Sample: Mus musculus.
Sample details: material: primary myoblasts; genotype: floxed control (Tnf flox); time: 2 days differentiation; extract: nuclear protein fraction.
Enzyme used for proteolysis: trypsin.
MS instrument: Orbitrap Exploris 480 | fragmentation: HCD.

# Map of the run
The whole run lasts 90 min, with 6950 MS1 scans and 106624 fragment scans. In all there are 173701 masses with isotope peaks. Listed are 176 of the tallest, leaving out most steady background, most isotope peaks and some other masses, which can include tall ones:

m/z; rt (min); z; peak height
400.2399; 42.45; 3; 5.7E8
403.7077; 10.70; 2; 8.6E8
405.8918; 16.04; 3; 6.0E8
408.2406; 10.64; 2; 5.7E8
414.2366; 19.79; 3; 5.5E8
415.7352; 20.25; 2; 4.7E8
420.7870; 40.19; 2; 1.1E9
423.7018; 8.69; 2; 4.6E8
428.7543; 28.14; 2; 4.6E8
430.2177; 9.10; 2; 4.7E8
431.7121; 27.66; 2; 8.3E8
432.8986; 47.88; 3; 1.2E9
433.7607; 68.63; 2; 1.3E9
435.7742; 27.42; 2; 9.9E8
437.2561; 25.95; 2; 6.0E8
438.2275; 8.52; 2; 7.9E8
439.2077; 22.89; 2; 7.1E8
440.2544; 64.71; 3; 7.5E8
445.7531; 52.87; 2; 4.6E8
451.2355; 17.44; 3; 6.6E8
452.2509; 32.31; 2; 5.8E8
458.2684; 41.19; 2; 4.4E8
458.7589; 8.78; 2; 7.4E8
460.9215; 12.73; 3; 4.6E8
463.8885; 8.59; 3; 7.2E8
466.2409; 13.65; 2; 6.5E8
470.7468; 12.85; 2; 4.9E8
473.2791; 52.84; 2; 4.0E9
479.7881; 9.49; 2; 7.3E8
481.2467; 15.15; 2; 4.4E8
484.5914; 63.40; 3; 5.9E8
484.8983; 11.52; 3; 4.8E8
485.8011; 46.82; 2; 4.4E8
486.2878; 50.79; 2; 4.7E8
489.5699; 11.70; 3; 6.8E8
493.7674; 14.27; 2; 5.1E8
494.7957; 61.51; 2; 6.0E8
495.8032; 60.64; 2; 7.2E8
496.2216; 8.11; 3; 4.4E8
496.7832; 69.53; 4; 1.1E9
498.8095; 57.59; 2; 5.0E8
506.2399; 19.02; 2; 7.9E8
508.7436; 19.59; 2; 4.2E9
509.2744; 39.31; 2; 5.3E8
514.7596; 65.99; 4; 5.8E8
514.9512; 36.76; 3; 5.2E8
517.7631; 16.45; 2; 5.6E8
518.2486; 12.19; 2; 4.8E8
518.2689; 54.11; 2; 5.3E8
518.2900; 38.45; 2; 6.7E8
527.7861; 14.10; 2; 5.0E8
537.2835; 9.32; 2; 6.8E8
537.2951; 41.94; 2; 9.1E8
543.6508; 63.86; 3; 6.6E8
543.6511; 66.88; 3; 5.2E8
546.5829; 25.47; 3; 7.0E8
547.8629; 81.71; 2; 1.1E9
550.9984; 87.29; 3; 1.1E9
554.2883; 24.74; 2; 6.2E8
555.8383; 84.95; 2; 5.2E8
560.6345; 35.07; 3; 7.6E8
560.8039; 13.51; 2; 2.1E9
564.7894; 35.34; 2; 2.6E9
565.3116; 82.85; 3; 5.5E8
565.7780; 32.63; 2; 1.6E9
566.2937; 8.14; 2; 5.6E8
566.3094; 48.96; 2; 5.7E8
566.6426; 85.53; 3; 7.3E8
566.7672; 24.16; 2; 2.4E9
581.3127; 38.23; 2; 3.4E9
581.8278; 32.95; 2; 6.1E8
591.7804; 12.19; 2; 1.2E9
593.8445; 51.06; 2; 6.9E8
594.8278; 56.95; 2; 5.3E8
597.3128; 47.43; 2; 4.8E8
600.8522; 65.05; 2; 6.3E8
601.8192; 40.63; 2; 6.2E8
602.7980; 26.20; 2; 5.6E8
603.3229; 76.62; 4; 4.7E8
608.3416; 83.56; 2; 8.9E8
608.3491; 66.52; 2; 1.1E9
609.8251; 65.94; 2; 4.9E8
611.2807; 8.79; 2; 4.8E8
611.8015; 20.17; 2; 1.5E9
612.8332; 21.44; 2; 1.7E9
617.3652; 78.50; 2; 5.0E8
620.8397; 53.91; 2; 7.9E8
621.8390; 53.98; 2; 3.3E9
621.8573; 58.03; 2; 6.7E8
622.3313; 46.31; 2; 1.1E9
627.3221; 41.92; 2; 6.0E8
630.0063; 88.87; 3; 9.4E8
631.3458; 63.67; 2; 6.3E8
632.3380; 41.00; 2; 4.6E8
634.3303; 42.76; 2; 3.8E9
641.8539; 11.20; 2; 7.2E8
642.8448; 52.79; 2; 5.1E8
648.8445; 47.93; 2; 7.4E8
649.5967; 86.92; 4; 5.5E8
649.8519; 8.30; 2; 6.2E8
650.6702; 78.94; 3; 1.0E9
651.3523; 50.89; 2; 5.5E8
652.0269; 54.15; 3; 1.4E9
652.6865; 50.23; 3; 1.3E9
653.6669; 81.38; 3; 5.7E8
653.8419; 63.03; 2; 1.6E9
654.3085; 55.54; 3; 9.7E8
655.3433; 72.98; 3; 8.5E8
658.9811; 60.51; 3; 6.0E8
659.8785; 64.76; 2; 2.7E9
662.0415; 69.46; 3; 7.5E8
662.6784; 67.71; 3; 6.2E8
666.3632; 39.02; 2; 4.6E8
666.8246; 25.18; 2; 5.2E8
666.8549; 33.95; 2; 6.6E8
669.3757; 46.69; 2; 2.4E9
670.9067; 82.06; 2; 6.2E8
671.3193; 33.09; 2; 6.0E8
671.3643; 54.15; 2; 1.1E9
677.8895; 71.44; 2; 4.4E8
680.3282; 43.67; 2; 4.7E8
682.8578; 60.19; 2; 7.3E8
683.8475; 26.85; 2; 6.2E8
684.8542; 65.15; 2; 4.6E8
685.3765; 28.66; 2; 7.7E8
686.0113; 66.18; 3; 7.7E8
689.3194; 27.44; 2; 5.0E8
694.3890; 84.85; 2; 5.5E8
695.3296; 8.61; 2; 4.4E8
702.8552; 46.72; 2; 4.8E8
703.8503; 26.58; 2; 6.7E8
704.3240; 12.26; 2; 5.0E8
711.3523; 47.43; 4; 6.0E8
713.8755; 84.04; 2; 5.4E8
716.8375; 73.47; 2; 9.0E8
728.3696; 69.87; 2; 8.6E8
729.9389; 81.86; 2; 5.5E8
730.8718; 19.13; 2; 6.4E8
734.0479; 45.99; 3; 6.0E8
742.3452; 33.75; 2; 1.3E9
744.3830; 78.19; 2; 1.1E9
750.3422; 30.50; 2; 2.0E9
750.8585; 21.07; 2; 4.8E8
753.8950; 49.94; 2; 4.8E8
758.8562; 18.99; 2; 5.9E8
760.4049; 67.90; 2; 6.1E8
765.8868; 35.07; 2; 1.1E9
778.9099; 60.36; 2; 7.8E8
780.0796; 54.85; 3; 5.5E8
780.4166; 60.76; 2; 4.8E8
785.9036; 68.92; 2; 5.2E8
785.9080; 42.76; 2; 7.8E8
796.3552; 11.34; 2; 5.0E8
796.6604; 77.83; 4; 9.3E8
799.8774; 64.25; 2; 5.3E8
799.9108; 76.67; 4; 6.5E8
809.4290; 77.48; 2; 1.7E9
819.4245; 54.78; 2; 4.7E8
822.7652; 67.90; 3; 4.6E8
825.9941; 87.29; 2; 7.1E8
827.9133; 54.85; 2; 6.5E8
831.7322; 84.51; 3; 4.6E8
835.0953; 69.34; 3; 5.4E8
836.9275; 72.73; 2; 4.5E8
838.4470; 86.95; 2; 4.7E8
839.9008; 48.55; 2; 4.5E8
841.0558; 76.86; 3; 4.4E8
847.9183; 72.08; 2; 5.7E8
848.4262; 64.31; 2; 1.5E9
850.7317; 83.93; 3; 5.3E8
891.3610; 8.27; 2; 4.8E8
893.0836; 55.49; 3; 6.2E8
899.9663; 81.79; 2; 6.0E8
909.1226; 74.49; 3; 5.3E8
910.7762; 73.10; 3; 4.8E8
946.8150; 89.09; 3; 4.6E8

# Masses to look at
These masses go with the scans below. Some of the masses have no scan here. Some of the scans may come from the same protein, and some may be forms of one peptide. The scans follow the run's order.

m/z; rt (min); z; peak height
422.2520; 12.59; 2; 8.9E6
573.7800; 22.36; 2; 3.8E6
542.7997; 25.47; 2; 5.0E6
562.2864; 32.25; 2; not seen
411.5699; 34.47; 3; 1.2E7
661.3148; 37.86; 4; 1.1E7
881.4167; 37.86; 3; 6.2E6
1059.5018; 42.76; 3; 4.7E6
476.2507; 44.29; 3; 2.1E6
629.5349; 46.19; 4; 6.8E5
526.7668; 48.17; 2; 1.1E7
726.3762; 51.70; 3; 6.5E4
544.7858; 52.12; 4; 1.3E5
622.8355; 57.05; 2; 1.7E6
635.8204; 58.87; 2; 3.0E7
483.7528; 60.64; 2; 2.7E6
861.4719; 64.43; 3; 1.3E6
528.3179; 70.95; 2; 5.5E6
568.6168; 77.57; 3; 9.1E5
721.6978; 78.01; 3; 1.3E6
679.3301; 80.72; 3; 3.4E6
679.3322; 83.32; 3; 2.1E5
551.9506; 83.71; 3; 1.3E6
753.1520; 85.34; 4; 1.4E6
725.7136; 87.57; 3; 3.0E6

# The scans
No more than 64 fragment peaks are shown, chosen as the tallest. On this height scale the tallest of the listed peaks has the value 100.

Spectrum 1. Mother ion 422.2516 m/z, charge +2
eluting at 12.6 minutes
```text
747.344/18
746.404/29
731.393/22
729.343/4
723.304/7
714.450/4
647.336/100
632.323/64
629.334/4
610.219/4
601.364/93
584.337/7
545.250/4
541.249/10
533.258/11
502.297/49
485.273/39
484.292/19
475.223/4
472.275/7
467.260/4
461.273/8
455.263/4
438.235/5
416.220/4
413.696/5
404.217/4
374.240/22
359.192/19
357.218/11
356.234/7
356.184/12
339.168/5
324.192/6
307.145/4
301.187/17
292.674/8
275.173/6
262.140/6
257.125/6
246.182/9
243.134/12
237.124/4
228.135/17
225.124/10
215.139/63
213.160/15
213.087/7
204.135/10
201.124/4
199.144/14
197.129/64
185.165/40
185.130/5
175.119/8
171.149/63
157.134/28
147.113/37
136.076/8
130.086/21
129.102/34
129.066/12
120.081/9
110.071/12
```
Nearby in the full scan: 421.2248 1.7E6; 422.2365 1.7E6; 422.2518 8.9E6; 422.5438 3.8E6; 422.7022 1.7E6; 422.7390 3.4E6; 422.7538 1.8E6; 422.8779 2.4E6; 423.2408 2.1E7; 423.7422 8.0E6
Fragment matches: y1 147.113; y2 246.182; y3 374.240; y4 502.297; y5 601.364; y5 2+ 301.187; y6 714.450; b2 243.134; y1-H2O 129.102; y1-NH3 130.086; y3-NH3 357.218; y4-NH3 485.273; y5-NH3 584.337; y5-NH3 2+ 292.674; b2-H2O 225.124; b3-H2O 324.192; a2 215.139; internal-VQQV 455.263
Leading candidate: EIVQQVK
Reliability: 99%
Other candidates: -
From: Insulin-like growth factor 2 mRNA-binding protein 2 (Igf2bp2, Q5SF07)

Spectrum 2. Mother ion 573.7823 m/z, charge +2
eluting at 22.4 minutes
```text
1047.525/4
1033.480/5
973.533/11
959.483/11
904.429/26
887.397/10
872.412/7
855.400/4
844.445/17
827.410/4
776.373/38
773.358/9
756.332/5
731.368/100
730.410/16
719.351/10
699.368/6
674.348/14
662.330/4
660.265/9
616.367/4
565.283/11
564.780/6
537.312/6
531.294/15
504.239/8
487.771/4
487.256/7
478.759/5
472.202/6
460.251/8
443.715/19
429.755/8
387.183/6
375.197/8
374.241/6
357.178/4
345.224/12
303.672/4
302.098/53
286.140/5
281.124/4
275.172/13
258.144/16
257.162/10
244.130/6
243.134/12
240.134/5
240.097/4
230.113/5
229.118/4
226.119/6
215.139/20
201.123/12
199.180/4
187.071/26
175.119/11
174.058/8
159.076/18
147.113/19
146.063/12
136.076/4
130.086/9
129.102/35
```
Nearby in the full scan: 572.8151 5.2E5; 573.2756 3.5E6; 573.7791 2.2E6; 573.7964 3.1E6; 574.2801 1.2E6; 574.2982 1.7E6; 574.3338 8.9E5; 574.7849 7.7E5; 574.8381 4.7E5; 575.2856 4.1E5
Fragment matches: y1 175.119; y3 345.224; y4 460.251; y5 531.294; y6 662.330; y7 719.351; y8 776.373; y9 904.429; y10 1033.480; b2 243.134; y9-NH3 887.397; y9-H2O 2+ 443.715; a2 215.139; p-H2O 2+ 564.780; internal-DGL 286.140; internal-ADGL 357.178
Leading candidate: LEQGGMADGLR
Reliability: 99%
Other candidates: -
From: U4/U6.U5 tri-snRNP-associated protein 1 (Sart1, Q9Z315)

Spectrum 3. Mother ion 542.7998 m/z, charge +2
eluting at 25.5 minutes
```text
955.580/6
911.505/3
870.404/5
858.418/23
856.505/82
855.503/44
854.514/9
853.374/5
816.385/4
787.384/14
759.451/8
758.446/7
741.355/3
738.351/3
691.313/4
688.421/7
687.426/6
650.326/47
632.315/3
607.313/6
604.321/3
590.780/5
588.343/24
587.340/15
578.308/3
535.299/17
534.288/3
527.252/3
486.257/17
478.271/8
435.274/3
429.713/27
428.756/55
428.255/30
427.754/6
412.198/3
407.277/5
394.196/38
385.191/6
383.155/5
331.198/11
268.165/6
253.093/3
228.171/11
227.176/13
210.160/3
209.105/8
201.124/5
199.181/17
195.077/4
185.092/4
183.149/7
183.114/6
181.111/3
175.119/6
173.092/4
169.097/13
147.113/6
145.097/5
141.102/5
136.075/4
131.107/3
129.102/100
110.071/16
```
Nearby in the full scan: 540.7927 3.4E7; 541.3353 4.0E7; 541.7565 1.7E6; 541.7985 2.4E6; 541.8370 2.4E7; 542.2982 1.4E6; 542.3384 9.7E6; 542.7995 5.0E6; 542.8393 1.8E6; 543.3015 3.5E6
Fragment matches: y1 175.119; y5 535.299; y6 650.326; y7 787.384; y7 2+ 394.196; y8 858.418; y8 2+ 429.713; y9 2+ 486.257; b2 227.176; b4 435.274; a2 199.181; a4 407.277; p-NH3 2+ 534.288; imm H 110.071
Leading candidate: ILAHN(+0.98)GFVGR
Reliability: 99%
Other candidates: -
From: Insulin-like growth factor 2 mRNA-binding protein 2 (Igf2bp2, Q5SF07)

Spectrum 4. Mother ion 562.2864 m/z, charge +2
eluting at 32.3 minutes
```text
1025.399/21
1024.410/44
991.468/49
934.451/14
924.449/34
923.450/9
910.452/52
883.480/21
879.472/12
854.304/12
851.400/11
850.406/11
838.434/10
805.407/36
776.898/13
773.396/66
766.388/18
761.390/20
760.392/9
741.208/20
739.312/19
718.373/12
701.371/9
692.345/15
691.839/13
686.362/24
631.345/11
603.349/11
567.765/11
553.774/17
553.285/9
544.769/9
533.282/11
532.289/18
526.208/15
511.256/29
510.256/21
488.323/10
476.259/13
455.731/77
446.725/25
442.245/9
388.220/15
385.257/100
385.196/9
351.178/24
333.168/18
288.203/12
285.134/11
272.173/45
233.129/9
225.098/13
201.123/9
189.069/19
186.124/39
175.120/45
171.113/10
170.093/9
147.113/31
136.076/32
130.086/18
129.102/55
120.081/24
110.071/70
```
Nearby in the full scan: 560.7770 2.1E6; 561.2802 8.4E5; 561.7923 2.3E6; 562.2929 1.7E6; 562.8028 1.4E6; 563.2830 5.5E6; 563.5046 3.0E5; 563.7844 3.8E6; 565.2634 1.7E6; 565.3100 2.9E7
Fragment matches: y1 175.120; y2 288.203; y3 385.257; y5 686.362; y6 773.396; y7 910.452; y7 2+ 455.731; b3 351.178; b6 739.312; y7-H2O 2+ 446.725; b3-H2O 333.168; a2 186.124; p-H2O 2+ 553.285; p-NH3 2+ 553.774; internal-HS 225.098; internal-HSWD 526.208; imm H 110.071
Leading candidate: NVHSWDPLR
Reliability: 99%
Other candidates: -
From: NLR family member X1 (Nlrx1, Q3TL44)

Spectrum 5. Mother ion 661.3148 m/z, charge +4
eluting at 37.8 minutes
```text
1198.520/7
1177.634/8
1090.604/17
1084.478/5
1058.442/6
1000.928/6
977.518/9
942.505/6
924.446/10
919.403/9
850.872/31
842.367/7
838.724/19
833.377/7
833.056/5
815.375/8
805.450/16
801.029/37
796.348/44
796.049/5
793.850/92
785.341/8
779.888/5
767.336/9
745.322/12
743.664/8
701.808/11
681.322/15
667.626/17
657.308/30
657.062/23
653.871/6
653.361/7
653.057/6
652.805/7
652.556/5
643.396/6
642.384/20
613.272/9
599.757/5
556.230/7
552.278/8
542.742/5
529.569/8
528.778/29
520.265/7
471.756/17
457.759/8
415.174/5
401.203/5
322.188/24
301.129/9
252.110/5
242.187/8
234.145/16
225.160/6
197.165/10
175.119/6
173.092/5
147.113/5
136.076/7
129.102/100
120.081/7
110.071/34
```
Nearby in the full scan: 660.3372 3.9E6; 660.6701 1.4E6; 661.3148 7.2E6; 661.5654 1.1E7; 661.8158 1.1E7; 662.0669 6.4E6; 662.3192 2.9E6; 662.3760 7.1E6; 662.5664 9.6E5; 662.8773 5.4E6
Fragment matches: y1 175.119; y2 322.188; y4 552.278; y5 681.322; y6 796.348; y7 924.446; y8 1084.478; y8 2+ 542.742; y9 1198.520; y9 2+ 599.757; y11 2+ 701.808; y12 2+ 745.322; y13 2+ 793.850; y13 3+ 529.569; y14 2+ 850.872; y15 2+ 919.403; y15 3+ 613.272; y16 2+ 1000.928; y16 3+ 667.626; y17 2+ 1058.442; y18 3+ 743.664; y19 3+ 767.336; y20 3+ 801.029; y21 3+ 838.724; b2 242.187; b6 642.384; b7 805.450; b8 942.505; b8 2+ 471.756; b9 2+ 528.778; b14 2+ 779.888; b14 3+ 520.265; y13-NH3 2+ 785.341; y14-NH3 2+ 842.367; b2-NH3 225.160; p-NH3 4+ 657.062; internal-TA 173.092; internal-HN 252.110; internal-YH 301.129; internal-TALD 401.203; internal-YHN 415.174; imm H 110.071; imm F 120.081; imm Y 136.076; p-NH3 4+ isotope 657.308
Leading candidate: KLTALDYHNPSGFNC(+57.02)KDETEFR
Reliability: 99%
Other candidates: -
From: RNA transcription, translation and transport factor protein (RTRAF, Q9CQE8)

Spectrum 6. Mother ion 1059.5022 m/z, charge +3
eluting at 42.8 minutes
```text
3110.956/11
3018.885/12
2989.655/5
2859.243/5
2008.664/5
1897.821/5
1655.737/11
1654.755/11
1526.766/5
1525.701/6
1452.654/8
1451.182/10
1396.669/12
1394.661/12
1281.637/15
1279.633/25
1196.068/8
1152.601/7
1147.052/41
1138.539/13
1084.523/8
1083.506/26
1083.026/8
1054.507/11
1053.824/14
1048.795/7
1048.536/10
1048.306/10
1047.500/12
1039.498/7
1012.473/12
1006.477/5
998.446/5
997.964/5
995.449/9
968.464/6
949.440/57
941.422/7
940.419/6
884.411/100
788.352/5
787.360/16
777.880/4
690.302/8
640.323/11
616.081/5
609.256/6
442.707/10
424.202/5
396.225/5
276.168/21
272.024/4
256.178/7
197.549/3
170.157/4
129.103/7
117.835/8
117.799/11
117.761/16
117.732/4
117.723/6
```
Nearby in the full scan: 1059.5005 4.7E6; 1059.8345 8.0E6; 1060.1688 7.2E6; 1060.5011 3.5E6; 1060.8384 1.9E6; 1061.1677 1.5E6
Fragment matches: y2 276.168; y6 690.302; y7 787.360; y8 884.411; y8 2+ 442.707; y9 1012.473; y10 1083.506; y12 1279.633; y12 2+ 640.323; y13 1394.661; b2 256.178; b8 968.464; b9 1039.498; b10 1152.601; b11 1281.637; b12 1396.669; b13 1525.701; b14 1654.755; b16 2+ 949.440; b17 2+ 997.964; b18 2+ 1047.500; b19 2+ 1083.026; b20 2+ 1147.052; b26 2+ 1451.182; y9-NH3 995.449; y26-NH3 2+ 1452.654; b16-H2O 2+ 940.419; b20-NH3 2+ 1138.539; p-NH3 3+ 1053.824; internal-PVAQ 396.225; internal-PPPSDD 609.256
Leading candidate: RVPEVEEEALEDEEKDPVAQPPPSDDTR
Reliability: 99%
Other candidates: -
From: U4/U6.U5 tri-snRNP-associated protein 1 (Sart1, Q9Z315)

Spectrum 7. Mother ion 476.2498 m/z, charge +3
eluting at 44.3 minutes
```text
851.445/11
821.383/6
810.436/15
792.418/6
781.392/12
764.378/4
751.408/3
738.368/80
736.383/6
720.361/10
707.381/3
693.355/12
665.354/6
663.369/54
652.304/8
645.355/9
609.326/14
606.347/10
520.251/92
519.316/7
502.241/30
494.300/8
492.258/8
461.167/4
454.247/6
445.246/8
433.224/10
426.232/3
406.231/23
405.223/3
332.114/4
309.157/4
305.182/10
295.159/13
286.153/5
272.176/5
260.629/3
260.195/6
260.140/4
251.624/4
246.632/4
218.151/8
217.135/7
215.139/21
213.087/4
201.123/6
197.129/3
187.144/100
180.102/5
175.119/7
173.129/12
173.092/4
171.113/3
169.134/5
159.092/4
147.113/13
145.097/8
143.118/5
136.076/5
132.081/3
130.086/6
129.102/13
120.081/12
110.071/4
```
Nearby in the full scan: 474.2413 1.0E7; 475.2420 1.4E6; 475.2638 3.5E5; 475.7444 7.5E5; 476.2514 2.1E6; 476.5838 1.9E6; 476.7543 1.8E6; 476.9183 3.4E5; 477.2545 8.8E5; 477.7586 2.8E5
Fragment matches: y1 147.113; y2 218.151; y3 305.182; y4 406.231; y5 519.316; y6 606.347; y7 663.369; y8 810.436; y9 2+ 454.247; b2 286.153; b3 433.224; b4 520.251; b4 2+ 260.629; b5 2+ 309.157; b6 764.378; b7 821.383; y1-H2O 129.102; y1-NH3 130.086; y2-NH3 201.123; y6-NH3 2+ 295.159; y7-H2O 645.355; y8-H2O 792.418; y9-H2O 2+ 445.246; b4-H2O 502.241; b4-H2O 2+ 251.624; a3 405.223; a4 492.258; a6 736.383; internal-IT-CO 187.144; internal-IT-H2O 197.129; internal-IT 215.139; imm F 120.081
Leading candidate: REFSPFGSITSAK
Reliability: 99%
Other candidates: -
From: Polyadenylate-binding protein (Pabpc4, Q6PHQ9)

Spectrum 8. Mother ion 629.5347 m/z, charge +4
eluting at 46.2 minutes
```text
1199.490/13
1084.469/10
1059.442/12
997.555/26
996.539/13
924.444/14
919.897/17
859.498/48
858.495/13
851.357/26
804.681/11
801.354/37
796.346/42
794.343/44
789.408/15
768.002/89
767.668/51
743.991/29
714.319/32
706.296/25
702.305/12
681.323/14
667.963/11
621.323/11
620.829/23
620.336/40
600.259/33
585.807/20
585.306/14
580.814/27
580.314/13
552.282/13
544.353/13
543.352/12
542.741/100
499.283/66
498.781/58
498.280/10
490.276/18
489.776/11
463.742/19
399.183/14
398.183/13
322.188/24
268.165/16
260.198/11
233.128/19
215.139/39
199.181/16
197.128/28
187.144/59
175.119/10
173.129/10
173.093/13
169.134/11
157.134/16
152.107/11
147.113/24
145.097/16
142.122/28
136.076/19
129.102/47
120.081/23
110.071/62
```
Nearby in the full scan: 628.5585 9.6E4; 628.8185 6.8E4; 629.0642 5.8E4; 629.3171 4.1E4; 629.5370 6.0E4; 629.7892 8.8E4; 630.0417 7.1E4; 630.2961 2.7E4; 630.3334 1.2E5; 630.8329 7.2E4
Compared with scan 5, this peptide measures about 127.12 Da lighter. Shared peaks include that scan's y1, y2, y4, y5, y6, y7, y8 and y8 2+.
Fragment matches: y1 175.119; y2 322.188; y4 552.282; y5 681.323; y6 796.346; y7 924.444; y8 1084.469; y8 2+ 542.741; y9 1199.490; y9 2+ 600.259; y11 2+ 702.305; y13 2+ 794.343; y14 2+ 851.357; y15 2+ 919.897; y16 3+ 667.963; y17 3+ 706.296; y18 3+ 743.991; y19 3+ 767.668; y20 3+ 801.354; b2 215.139; b2-H2O 197.128; b3-H2O 268.165; a2 187.144; internal-TA-CO 145.097; internal-TA 173.093; imm H 110.071; imm F 120.081; imm Y 136.076; y19 3+ isotope 768.002
Leading candidate: LTALDYHNPSGFN(+0.98)C(+57.02)KDETEFR
Reliability: 99%
Other candidates: -
From: RNA transcription, translation and transport factor protein (RTRAF, Q9CQE8)

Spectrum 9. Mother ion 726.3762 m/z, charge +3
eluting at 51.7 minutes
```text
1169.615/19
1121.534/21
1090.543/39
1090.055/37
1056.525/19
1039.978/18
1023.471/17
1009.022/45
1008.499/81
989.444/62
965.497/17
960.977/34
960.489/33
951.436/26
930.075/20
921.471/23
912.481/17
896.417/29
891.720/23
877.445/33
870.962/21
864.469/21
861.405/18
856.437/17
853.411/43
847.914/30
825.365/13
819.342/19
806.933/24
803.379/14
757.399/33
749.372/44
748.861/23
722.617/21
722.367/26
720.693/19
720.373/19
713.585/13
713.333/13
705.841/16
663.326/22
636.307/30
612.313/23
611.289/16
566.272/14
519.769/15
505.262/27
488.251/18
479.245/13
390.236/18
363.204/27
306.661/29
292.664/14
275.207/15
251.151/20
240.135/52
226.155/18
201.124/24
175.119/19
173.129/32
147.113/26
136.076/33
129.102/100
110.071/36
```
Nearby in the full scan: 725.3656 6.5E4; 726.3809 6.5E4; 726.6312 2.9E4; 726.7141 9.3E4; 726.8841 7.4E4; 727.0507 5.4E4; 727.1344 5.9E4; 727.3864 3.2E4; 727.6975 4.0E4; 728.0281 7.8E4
Fragment matches: y1 147.113; y2 275.207; y3 390.236; y4 505.262; y5 636.307; y6 749.372; y7 877.445; y8 1008.499; y12 2+ 748.861; y14 2+ 847.914; y16 2+ 960.489; b9 1056.525; b10 1169.615; y1-H2O 129.102; b2-H2O 240.135; b9-H2O 2+ 519.769; p-H2O 3+ 720.373; p-NH3 3+ 720.693; imm Y 136.076
Leading candidate: EKPKPTPDYLMQLMN(+0.98)DKK
Reliability: 99%
Other candidates: -
From: KH domain-containing RNA-binding protein QKI (Qki, Q9QYS9)

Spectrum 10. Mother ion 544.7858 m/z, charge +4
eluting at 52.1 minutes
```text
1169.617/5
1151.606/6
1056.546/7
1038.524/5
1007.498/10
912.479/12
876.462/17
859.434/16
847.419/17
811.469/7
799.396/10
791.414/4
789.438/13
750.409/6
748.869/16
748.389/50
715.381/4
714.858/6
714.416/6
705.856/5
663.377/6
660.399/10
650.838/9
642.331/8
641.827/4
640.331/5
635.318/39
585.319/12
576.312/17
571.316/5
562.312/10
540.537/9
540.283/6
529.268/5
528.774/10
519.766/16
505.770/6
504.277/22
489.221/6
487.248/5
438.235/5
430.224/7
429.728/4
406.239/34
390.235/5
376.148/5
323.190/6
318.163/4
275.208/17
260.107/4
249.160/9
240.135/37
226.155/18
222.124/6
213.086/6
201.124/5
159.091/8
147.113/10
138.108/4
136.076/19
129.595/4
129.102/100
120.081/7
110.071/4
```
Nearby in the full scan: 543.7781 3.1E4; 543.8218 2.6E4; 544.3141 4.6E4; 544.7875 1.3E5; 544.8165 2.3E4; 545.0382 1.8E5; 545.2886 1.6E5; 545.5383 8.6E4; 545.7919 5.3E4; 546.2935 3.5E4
Against scan 9, the neutral mass is about 0.99 Da lighter. Recurring here: that scan's b9, b10, y1, y2 and y3. Moved by the same mass: scan 9's y4 to 504.277, y5 to 635.318, y6 to 748.389, y7 to 876.462, y8 to 1007.498.
Fragment matches: y1 147.113; y2 275.208; y2 2+ 138.108; y3 390.235; y4 504.277; y5 635.318; y5 2+ 318.163; y6 748.389; y7 876.462; y8 1007.498; y10 2+ 642.331; y14 2+ 847.419; y16 3+ 640.331; b9 1056.546; b9 2+ 528.774; b10 1169.617; b10 2+ 585.319; b11 2+ 650.838; b12 2+ 714.858; y1-H2O 129.102; y2-NH3 2+ 129.595; y4-NH3 487.248; y7-NH3 859.434; y7-H2O 2+ 429.728; y7-NH3 2+ 430.224; b2-H2O 240.135; b6-H2O 663.377; b8-H2O 2+ 438.235; b9-H2O 1038.524; b9-H2O 2+ 519.766; b10-H2O 1151.606; b10-H2O 2+ 576.312; b11-H2O 2+ 641.827; b12-H2O 2+ 705.856; p-H2O 4+ 540.283; p-NH3 4+ 540.537; internal-PD 213.086; internal-KP 226.155; internal-MQ 260.107; internal-PDY 376.148; imm Y 136.076
Leading candidate: EKPKPTPDYLMQLMNDKK
Reliability: 99%
Other candidates: -
From: KH domain-containing RNA-binding protein QKI (Qki, Q9QYS9)

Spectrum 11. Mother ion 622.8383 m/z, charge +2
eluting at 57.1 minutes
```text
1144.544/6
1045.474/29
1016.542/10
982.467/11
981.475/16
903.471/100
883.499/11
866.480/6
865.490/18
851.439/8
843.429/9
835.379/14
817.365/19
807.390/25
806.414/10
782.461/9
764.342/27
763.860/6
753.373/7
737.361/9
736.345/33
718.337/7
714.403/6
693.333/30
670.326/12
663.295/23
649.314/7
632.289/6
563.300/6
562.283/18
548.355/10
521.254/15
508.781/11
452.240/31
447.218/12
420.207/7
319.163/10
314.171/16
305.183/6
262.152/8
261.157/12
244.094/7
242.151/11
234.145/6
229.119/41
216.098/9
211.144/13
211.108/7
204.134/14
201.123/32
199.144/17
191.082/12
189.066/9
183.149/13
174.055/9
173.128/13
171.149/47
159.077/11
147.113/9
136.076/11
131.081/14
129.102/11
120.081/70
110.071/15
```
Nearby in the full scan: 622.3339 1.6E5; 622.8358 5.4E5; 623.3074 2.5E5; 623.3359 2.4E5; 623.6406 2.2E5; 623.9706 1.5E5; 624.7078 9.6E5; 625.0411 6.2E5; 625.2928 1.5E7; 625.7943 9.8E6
Fragment matches: y2 262.152; y7 693.333; y8 806.414; y9 903.471; y9 2+ 452.240; y10 1016.542; y10 2+ 508.781; b2 229.119; b2-H2O 211.108; a2 201.123; internal-AGS 216.098
Leading candidate: EVLPLMTAAGSR
Reliability: 99%
Other candidates: -
From: NLR family member X1 (Nlrx1, Q3TL44)
Probable co-eluting peptide: LLAHLYATFATTDADGGK, 3+, precursor 622.32. Ions: y1 147.113; y2 204.134; y3 261.157; y5 447.218; b5 548.355; y7 663.295; y8 764.342; y9 835.379; b8 883.499

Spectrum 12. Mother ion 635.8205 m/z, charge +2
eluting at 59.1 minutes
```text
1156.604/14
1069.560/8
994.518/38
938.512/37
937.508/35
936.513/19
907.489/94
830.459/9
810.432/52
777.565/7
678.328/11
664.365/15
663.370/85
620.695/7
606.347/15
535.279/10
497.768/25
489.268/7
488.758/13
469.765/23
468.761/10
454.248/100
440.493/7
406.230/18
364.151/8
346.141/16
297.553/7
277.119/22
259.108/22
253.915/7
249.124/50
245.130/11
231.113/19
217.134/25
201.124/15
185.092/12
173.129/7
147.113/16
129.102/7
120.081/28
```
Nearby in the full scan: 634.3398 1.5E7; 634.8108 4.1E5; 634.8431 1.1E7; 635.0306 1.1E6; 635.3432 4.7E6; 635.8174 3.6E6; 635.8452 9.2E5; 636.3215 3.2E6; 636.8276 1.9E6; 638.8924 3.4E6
Against scan 7, this peptide measures about 156.10 Da lighter. The peaks in common include that scan's y1, y4, y6, y7, y8 and y9 2+. Moved by the same mass: scan 7's b3 to 277.119 (b2 here), b4 to 364.151 (b3 here).
Fragment matches: y1 147.113; y4 406.230; y6 606.347; y7 663.370; y8 810.432; y9 907.489; y9 2+ 454.248; y10 994.518; y10 2+ 497.768; b2 277.119; b3 364.151; y1-H2O 129.102; y2-NH3 201.124; y10-H2O 2+ 488.758; b2-H2O 259.108; b3-H2O 346.141; a2 249.124; internal-SP 185.092; internal-PF-CO 217.134; internal-PF 245.130; imm F 120.081
Leading candidate: EFSPFGSITSAK
Reliability: 99%
Other candidates: -
From: Polyadenylate-binding protein (Pabpc4, Q6PHQ9)

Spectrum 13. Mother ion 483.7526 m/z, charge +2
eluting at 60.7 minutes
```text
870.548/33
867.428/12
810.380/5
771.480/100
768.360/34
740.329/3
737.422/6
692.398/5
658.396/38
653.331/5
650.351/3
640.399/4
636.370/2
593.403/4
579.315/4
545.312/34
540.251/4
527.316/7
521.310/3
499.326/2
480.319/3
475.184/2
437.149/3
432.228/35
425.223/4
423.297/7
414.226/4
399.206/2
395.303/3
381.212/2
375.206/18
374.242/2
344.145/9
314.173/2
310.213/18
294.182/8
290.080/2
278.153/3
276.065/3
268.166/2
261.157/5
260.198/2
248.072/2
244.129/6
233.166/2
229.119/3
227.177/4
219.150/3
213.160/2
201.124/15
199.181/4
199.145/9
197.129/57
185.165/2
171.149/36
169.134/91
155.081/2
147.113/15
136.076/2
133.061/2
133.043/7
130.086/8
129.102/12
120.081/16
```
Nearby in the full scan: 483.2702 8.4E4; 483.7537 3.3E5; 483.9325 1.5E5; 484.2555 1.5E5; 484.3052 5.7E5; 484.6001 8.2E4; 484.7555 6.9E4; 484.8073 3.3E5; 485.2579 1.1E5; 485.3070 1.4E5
Fragment matches: y1 147.113; y2 294.182; y3 425.223; y4 540.251; y5 653.331; y6 768.360; y7 867.428; b2 199.145; b3 314.173; y1-H2O 129.102; y1-NH3 130.086; a2 171.149; internal-DLD 344.145; internal-DLDM 475.184; imm F 120.081
Leading candidate: VVDLDMFK
Reliability: 99%
Other candidates: -
From: Prolyl endopeptidase-like (Prepl, Q8C167)

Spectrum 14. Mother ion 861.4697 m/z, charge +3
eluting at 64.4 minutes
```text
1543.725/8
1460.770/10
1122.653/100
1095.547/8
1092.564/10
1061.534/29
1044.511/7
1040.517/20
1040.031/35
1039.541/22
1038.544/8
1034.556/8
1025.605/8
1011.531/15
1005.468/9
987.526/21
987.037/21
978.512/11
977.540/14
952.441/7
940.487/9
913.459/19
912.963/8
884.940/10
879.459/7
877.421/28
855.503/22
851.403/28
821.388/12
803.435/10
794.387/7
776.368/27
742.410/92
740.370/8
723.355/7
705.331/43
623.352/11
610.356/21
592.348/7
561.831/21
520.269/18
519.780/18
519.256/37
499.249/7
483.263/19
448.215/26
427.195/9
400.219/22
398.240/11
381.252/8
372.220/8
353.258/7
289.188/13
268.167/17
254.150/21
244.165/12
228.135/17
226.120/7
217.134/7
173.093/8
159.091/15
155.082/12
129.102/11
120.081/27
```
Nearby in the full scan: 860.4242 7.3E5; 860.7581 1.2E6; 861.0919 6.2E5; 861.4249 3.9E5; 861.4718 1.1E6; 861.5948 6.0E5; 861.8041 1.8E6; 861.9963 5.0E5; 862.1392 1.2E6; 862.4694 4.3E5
Fragment matches: y2 244.165; y3 372.220; y7 742.410; y8 855.503; y10 1025.605; y11 1122.653; y11 2+ 561.831; y16 2+ 803.435; y20 2+ 987.037; b2 173.093; b4 400.219; b6 610.356; b10 977.540; b11 1034.556; b15 1460.770; y1-H2O 129.102; y20-NH3 2+ 978.512; b2-H2O 155.082; b3-H2O 254.150; b6-H2O 592.348; internal-AGP 226.120; internal-PGL 268.167; internal-PGLL 381.252; internal-PSNQ 427.195; internal-PSVSQ 499.249
Leading candidate: ATVQPLPQAAGPSNQPGLLPSVSQPK
Reliability: 90%
Other candidates: -
From: AP2-associated protein kinase 1 (Aak1, Q3UHJ0)

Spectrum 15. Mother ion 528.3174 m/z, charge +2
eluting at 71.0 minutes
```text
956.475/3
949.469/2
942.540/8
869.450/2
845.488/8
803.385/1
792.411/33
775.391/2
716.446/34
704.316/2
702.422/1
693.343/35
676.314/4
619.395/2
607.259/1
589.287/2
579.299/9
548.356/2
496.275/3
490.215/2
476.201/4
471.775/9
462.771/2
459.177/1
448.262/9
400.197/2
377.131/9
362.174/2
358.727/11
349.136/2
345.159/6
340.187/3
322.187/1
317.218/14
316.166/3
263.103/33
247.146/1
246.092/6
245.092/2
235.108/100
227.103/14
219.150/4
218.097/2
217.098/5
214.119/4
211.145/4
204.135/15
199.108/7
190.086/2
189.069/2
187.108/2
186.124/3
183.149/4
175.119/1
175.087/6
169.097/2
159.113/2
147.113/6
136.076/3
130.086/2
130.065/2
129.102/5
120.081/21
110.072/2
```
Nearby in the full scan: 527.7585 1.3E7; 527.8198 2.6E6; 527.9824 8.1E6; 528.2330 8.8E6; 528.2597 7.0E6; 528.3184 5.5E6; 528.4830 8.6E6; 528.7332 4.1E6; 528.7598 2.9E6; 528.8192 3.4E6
Fragment matches: y1 175.119; y2 322.187; y4 548.356; y5 619.395; y6 716.446; y6 2+ 358.727; y7 845.488; y8 942.540; y8 2+ 471.775; b2 211.145; b3 340.187; y8-H2O 2+ 462.771; a2 183.149; imm F 120.081
Leading candidate: IPEPALIFR
Reliability: 99%
Other candidates: -
From: Exopolyphosphatase PRUNE1 (Prune1, Q8BIW1)
Probable co-eluting peptide: DFVNMMLGK, 2+, precursor 527.76. Ions: y1 147.113; y2 204.135; b2 263.103; y3 317.218; b3 362.174; y4 448.262; y5 579.299; b5 607.259; y6 693.343; y7 792.411

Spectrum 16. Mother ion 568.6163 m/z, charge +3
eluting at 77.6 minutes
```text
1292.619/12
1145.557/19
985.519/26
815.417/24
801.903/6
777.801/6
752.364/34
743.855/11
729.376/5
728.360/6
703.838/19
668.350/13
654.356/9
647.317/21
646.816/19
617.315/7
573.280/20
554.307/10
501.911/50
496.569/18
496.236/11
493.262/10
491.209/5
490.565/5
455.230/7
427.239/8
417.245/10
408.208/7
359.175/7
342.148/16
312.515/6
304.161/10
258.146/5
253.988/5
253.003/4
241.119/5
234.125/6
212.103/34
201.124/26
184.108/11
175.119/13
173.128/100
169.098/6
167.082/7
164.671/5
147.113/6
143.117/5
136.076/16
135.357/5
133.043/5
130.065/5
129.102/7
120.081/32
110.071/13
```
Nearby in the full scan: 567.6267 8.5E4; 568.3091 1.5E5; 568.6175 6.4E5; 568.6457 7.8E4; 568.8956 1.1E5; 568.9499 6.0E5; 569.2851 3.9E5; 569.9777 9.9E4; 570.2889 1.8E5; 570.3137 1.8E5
Fragment matches: y1 175.119; y2 304.161; y3 417.245; y4 554.307; y5 668.350; y6 815.417; y6 2+ 408.208; y8 985.519; y8 2+ 493.262; y9 1145.557; y9 2+ 573.280; y10 1292.619; y10 2+ 646.816; y11 2+ 703.838; y12 2+ 752.364; y12 3+ 501.911; b2 201.124; y12-NH3 2+ 743.855; a2 173.128; internal-PN-CO 184.108; internal-PN 212.103; internal-PNF 359.175; imm H 110.071; imm F 120.081; imm C(cam) 133.043; y10 2+ isotope 647.317
Leading candidate: SLPNFC(+57.02)GIFNHLER
Reliability: 99%
Other candidates: -
From: KH domain-containing RNA-binding protein QKI (Qki, Q9QYS9)

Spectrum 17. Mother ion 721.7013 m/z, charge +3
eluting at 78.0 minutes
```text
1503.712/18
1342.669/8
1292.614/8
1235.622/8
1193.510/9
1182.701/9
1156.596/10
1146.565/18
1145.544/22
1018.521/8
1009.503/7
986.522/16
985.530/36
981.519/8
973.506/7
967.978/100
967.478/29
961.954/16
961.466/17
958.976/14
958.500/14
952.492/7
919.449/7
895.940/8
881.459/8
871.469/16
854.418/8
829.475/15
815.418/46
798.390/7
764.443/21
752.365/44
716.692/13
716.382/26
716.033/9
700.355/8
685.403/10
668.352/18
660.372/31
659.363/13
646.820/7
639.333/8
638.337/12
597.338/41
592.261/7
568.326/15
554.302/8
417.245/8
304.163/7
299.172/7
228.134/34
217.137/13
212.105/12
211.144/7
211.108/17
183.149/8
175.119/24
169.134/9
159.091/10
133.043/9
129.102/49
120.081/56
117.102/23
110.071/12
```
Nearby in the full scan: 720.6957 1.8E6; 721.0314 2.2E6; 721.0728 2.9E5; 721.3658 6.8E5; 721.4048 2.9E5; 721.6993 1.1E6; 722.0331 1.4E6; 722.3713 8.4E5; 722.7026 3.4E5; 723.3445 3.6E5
Against scan 16, the neutral mass is about 459.25 Da heavier. The peaks in common include that scan's y4, y5, y6, y8, y9, y10, y10 2+ and y12 2+. Shifted by that mass: that scan's b2 to 660.372 (b6 here).
Fragment matches: y1 175.119; y2 304.163; y3 417.245; y4 554.302; y5 668.352; y6 815.418; y8 985.530; y9 1145.544; y10 1292.614; y10 2+ 646.820; y12 1503.712; y12 2+ 752.365; y15 2+ 895.940; y16 2+ 961.466; b6 660.372; b8 871.469; b9 1018.521; y6-NH3 798.390; y17-NH3 2+ 1009.503; p-NH3 3+ 716.033; imm H 110.071; imm F 120.081; imm C(cam) 133.043
Leading candidate: KLMSSLPNFC(+57.02)GIFNHLER
Reliability: 99%
Other candidates: -
From: KH domain-containing RNA-binding protein QKI (Qki, Q9QYS9)

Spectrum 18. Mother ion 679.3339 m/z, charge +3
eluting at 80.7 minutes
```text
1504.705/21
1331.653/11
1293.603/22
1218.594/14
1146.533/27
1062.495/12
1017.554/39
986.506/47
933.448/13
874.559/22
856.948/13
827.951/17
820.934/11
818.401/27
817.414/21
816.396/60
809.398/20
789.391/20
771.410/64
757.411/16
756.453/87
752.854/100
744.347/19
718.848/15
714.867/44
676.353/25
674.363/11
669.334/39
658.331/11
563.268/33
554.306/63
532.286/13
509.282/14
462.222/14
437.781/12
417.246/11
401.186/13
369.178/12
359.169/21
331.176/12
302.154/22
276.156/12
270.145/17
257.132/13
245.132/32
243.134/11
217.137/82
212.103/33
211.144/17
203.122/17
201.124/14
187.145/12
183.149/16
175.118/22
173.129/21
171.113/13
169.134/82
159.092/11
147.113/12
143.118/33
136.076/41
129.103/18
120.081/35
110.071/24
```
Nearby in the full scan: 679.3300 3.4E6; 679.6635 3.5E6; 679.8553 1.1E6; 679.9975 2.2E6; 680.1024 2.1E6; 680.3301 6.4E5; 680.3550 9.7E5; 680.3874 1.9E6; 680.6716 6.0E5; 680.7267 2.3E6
Against scan 17, the neutral mass is about 127.10 Da lighter. The peaks in common include scan 17's y1, y3 and y4.
Fragment matches: y1 175.118; y3 417.246; y4 554.306; y5 669.334; y6 816.396; y8 986.506; y9 1146.533; y10 1293.603; y12 1504.705; y12 2+ 752.854; y13 2+ 809.398; b2 245.132; b5 532.286; y12-NH3 2+ 744.347; b4-H2O 401.186; a2 217.137; internal-PNF 359.169; imm H 110.071; imm F 120.081
Leading candidate: LMSSLPNFC(+57.02)GIFN(+0.98)HLER
Reliability: 99%
Other candidates: -
From: KH domain-containing RNA-binding protein QKI (Qki, Q9QYS9)

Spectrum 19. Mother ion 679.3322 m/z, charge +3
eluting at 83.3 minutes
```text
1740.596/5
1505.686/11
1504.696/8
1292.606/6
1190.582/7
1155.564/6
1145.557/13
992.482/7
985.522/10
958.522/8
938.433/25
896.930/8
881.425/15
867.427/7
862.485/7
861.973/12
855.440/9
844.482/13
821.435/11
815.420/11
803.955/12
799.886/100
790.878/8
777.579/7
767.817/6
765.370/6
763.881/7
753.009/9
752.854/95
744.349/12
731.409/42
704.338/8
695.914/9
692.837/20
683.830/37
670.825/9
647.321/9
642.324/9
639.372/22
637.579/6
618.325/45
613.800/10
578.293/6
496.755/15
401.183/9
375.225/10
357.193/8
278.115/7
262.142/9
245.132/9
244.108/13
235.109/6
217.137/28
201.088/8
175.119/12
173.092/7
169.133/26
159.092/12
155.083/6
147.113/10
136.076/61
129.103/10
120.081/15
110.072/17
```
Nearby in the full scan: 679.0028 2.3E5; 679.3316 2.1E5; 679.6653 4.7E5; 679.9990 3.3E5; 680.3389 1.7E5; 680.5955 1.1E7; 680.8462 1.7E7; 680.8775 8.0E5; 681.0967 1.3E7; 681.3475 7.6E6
The same precursor as scan 18, but 3 min later. A modification may sit on another residue here, which would move the fragments between the two sites. Recurring here: that scan's b2, y1, y12 and y12 2+.
Fragment matches: y1 175.119; y6 815.420; y8 985.522; y9 1145.557; y10 1292.606; y11 2+ 704.338; y12 1504.696; y12 2+ 752.854; b2 245.132; b7 744.349; b4-H2O 401.183; a2 217.137; imm H 110.072; imm F 120.081
Leading candidate: LMSSLPN(+0.98)FC(+57.02)GIFNHLER
Reliability: 98%
Other candidates: -
From: KH domain-containing RNA-binding protein QKI (Qki, Q9QYS9)

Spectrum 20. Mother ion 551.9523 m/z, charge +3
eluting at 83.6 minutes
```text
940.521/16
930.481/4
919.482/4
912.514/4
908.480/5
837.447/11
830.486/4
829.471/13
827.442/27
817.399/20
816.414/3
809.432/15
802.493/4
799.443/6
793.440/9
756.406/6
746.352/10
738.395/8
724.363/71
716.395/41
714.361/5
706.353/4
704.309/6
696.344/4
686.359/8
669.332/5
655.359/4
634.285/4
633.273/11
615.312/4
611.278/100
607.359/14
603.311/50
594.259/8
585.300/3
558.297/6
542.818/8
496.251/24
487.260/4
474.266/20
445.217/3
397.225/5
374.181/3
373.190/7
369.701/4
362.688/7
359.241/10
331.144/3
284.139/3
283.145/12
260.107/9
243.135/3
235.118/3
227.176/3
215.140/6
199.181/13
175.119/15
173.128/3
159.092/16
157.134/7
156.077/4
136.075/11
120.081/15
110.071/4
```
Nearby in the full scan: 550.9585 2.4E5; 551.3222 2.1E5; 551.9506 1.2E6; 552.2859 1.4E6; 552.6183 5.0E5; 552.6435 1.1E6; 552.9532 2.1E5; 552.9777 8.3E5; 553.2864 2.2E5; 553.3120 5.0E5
Fragment matches: y1 175.119; y4 496.251; y5 611.278; y6 724.363; y6 2+ 362.688; y7 837.447; y8 908.480; b2 260.107; b3 373.190; b5 633.273; b6 746.352; b7 817.399; b8 930.481; y6-H2O 706.353; internal-IL-CO 199.181; internal-EL-CO 215.140; internal-IL 227.176; internal-EL 243.135; internal-LMEL 487.260; imm Y 136.075
Leading candidate: MQLMELAILN(+0.98)GTYR
Reliability: 99%
Other candidates: -
From: KH domain-containing RNA-binding protein QKI (Qki, Q9QYS9)

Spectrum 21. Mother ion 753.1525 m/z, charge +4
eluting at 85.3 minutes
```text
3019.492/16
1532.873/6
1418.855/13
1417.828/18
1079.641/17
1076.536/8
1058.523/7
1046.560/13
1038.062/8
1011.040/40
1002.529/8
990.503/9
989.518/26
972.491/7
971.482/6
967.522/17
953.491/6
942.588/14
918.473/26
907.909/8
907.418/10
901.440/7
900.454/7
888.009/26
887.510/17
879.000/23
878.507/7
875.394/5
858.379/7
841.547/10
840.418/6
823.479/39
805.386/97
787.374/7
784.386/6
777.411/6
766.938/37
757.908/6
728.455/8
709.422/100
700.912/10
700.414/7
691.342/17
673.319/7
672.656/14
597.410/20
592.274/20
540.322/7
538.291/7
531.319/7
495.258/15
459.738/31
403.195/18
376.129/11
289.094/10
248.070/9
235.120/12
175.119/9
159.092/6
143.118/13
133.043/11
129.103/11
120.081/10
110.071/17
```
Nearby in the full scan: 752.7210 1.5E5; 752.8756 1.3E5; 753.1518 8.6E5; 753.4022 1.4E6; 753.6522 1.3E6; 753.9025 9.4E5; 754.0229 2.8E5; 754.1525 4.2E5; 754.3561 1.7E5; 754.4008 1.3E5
Fragment matches: y1 175.119; y5 597.410; y6 728.455; y7 841.547; y8 942.588; y9 1079.641; y9 2+ 540.322; y13 1417.828; y13 2+ 709.422; y14 1532.873; y14 2+ 766.938; y15 2+ 823.479; y16 2+ 887.510; y17 2+ 967.522; y18 2+ 1011.040; y19 2+ 1046.560; b2 235.120; b5 592.274; b6 691.342; b7 805.386; b7 2+ 403.195; b8 918.473; b8 2+ 459.738; b9 989.518; b9 2+ 495.258; b10 1076.536; y9-H2O 2+ 531.319; y13-H2O 2+ 700.414; y13-NH3 2+ 700.912; y16-H2O 2+ 878.507; y16-NH3 2+ 879.000; y18-NH3 2+ 1002.529; b7-H2O 787.374; b8-H2O 900.454; b8-NH3 901.440; b9-NH3 972.491; b10-H2O 1058.523; internal-SC(+57.02) 248.070; internal-SC(+57.02)Q 376.129; imm H 110.071; imm C(cam) 133.043; y16 2+ isotope 888.009
Leading candidate: HPLDEVNLASC(+57.02)QLDPAGLHTLMPVLLR
Reliability: 90%
Other candidates: -
From: NLR family member X1 (Nlrx1, Q3TL44)

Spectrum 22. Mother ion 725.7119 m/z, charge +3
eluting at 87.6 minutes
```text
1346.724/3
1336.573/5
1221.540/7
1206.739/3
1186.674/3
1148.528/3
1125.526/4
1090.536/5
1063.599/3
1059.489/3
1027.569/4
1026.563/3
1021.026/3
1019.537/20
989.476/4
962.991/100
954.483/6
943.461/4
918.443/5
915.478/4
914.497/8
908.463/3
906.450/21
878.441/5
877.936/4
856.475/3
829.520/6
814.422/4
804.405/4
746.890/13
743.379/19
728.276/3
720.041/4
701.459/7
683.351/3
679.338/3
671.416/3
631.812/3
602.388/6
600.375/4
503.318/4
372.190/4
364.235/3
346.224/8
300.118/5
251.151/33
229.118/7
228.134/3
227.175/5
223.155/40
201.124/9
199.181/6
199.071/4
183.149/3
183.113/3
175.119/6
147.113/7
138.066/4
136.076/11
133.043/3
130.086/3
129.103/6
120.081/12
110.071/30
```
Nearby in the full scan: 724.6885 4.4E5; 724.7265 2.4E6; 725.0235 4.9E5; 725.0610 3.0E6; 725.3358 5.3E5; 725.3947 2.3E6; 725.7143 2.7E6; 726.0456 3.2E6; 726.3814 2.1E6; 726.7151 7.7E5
Fragment matches: y1 175.119; y6 671.416; y14 2+ 746.890; y15 2+ 804.405; y16 2+ 877.936; y17 2+ 906.450; y18 2+ 962.991; y19 2+ 1019.537; b2 251.151; b3 364.235; b6 683.351; b11 1148.528; y18-NH3 2+ 954.483; b3-H2O 346.224; a2 223.155; p-NH3 3+ 720.041; internal-IL-CO 199.181; internal-IL 227.175; internal-LN 228.134; imm H 110.071; imm F 120.081; y16 2+ isotope 878.441
Leading candidate: HILGFDTGDAVLNEAAQILR plus a sodium ion in place of a proton (+21.982 Da), site not determined
Reliability: 90%
Other candidates: -
From: RNA transcription, translation and transport factor protein (RTRAF, Q9CQE8)

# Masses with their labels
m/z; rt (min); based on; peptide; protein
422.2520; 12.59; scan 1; EIVQQVK; Igf2bp2
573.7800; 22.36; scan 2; LEQGGMADGLR; Sart1
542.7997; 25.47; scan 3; ILAHN(+0.98)GFVGR; Igf2bp2
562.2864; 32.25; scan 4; NVHSWDPLR; Nlrx1
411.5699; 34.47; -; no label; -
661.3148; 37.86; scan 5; KLTALDYHNPSGFNC(+57.02)KDETEFR; RTRAF
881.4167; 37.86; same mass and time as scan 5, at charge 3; KLTALDYHNPSGFNC(+57.02)KDETEFR; RTRAF
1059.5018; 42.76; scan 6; RVPEVEEEALEDEEKDPVAQPPPSDDTR; Sart1
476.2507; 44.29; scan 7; REFSPFGSITSAK; Pabpc4
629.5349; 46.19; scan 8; LTALDYHNPSGFN(+0.98)C(+57.02)KDETEFR; RTRAF
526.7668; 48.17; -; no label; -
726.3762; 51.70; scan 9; EKPKPTPDYLMQLMN(+0.98)DKK; Qki
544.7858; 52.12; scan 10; EKPKPTPDYLMQLMNDKK; Qki
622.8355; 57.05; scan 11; EVLPLMTAAGSR; Nlrx1
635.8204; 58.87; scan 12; EFSPFGSITSAK; Pabpc4
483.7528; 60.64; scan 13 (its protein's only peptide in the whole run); VVDLDMFK; Prepl (rests on one peptide)
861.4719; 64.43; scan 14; ATVQPLPQAAGPSNQPGLLPSVSQPK; Aak1
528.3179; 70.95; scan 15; IPEPALIFR; Prune1
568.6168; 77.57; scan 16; SLPNFC(+57.02)GIFNHLER; Qki
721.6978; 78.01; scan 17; KLMSSLPNFC(+57.02)GIFNHLER; Qki
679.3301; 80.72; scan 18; LMSSLPNFC(+57.02)GIFN(+0.98)HLER; Qki
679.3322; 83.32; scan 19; LMSSLPN(+0.98)FC(+57.02)GIFNHLER; Qki
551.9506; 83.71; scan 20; MQLMELAILN(+0.98)GTYR; Qki
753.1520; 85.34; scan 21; HPLDEVNLASC(+57.02)QLDPAGLHTLMPVLLR; Nlrx1
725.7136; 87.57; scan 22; HILGFDTGDAVLNEAAQILR, carrying a sodium ion in place of a proton (+21.982 Da) at an undetermined site; RTRAF

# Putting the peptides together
- Scans 1 and 3: 2 peptides of Insulin-like growth factor 2 mRNA-binding protein 2 (Igf2bp2, Q5SF07). These scans cover residues 272-281 and 570-576 of its 592 residues.
- Scans 2 and 6: 2 peptides of U4/U6.U5 tri-snRNP-associated protein 1 (Sart1, Q9Z315). These scans cover residues 351-361 and 446-473 of its 806 residues.
- Scans 4, 11 and 21: 3 peptides of NLR family member X1 (Nlrx1, Q3TL44). These scans cover residues 225-236, 725-751 and 920-928 of its 975 residues.
- Scans 5, 8 and 22: 3 peptides of RNA transcription, translation and transport factor protein (RTRAF, Q9CQE8). These scans cover residues 5-26 and 186-205 of its 244 residues.
- Scans 7 and 12: 2 peptides of Polyadenylate-binding protein (Pabpc4, Q6PHQ9). These scans cover residues 312-324 of its 660 residues.
- Scans 9, 10, 16, 17, 18, 19 and 20: 5 peptides of KH domain-containing RNA-binding protein QKI (Qki, Q9QYS9). These scans cover residues 9-43 and 192-205 of its 341 residues.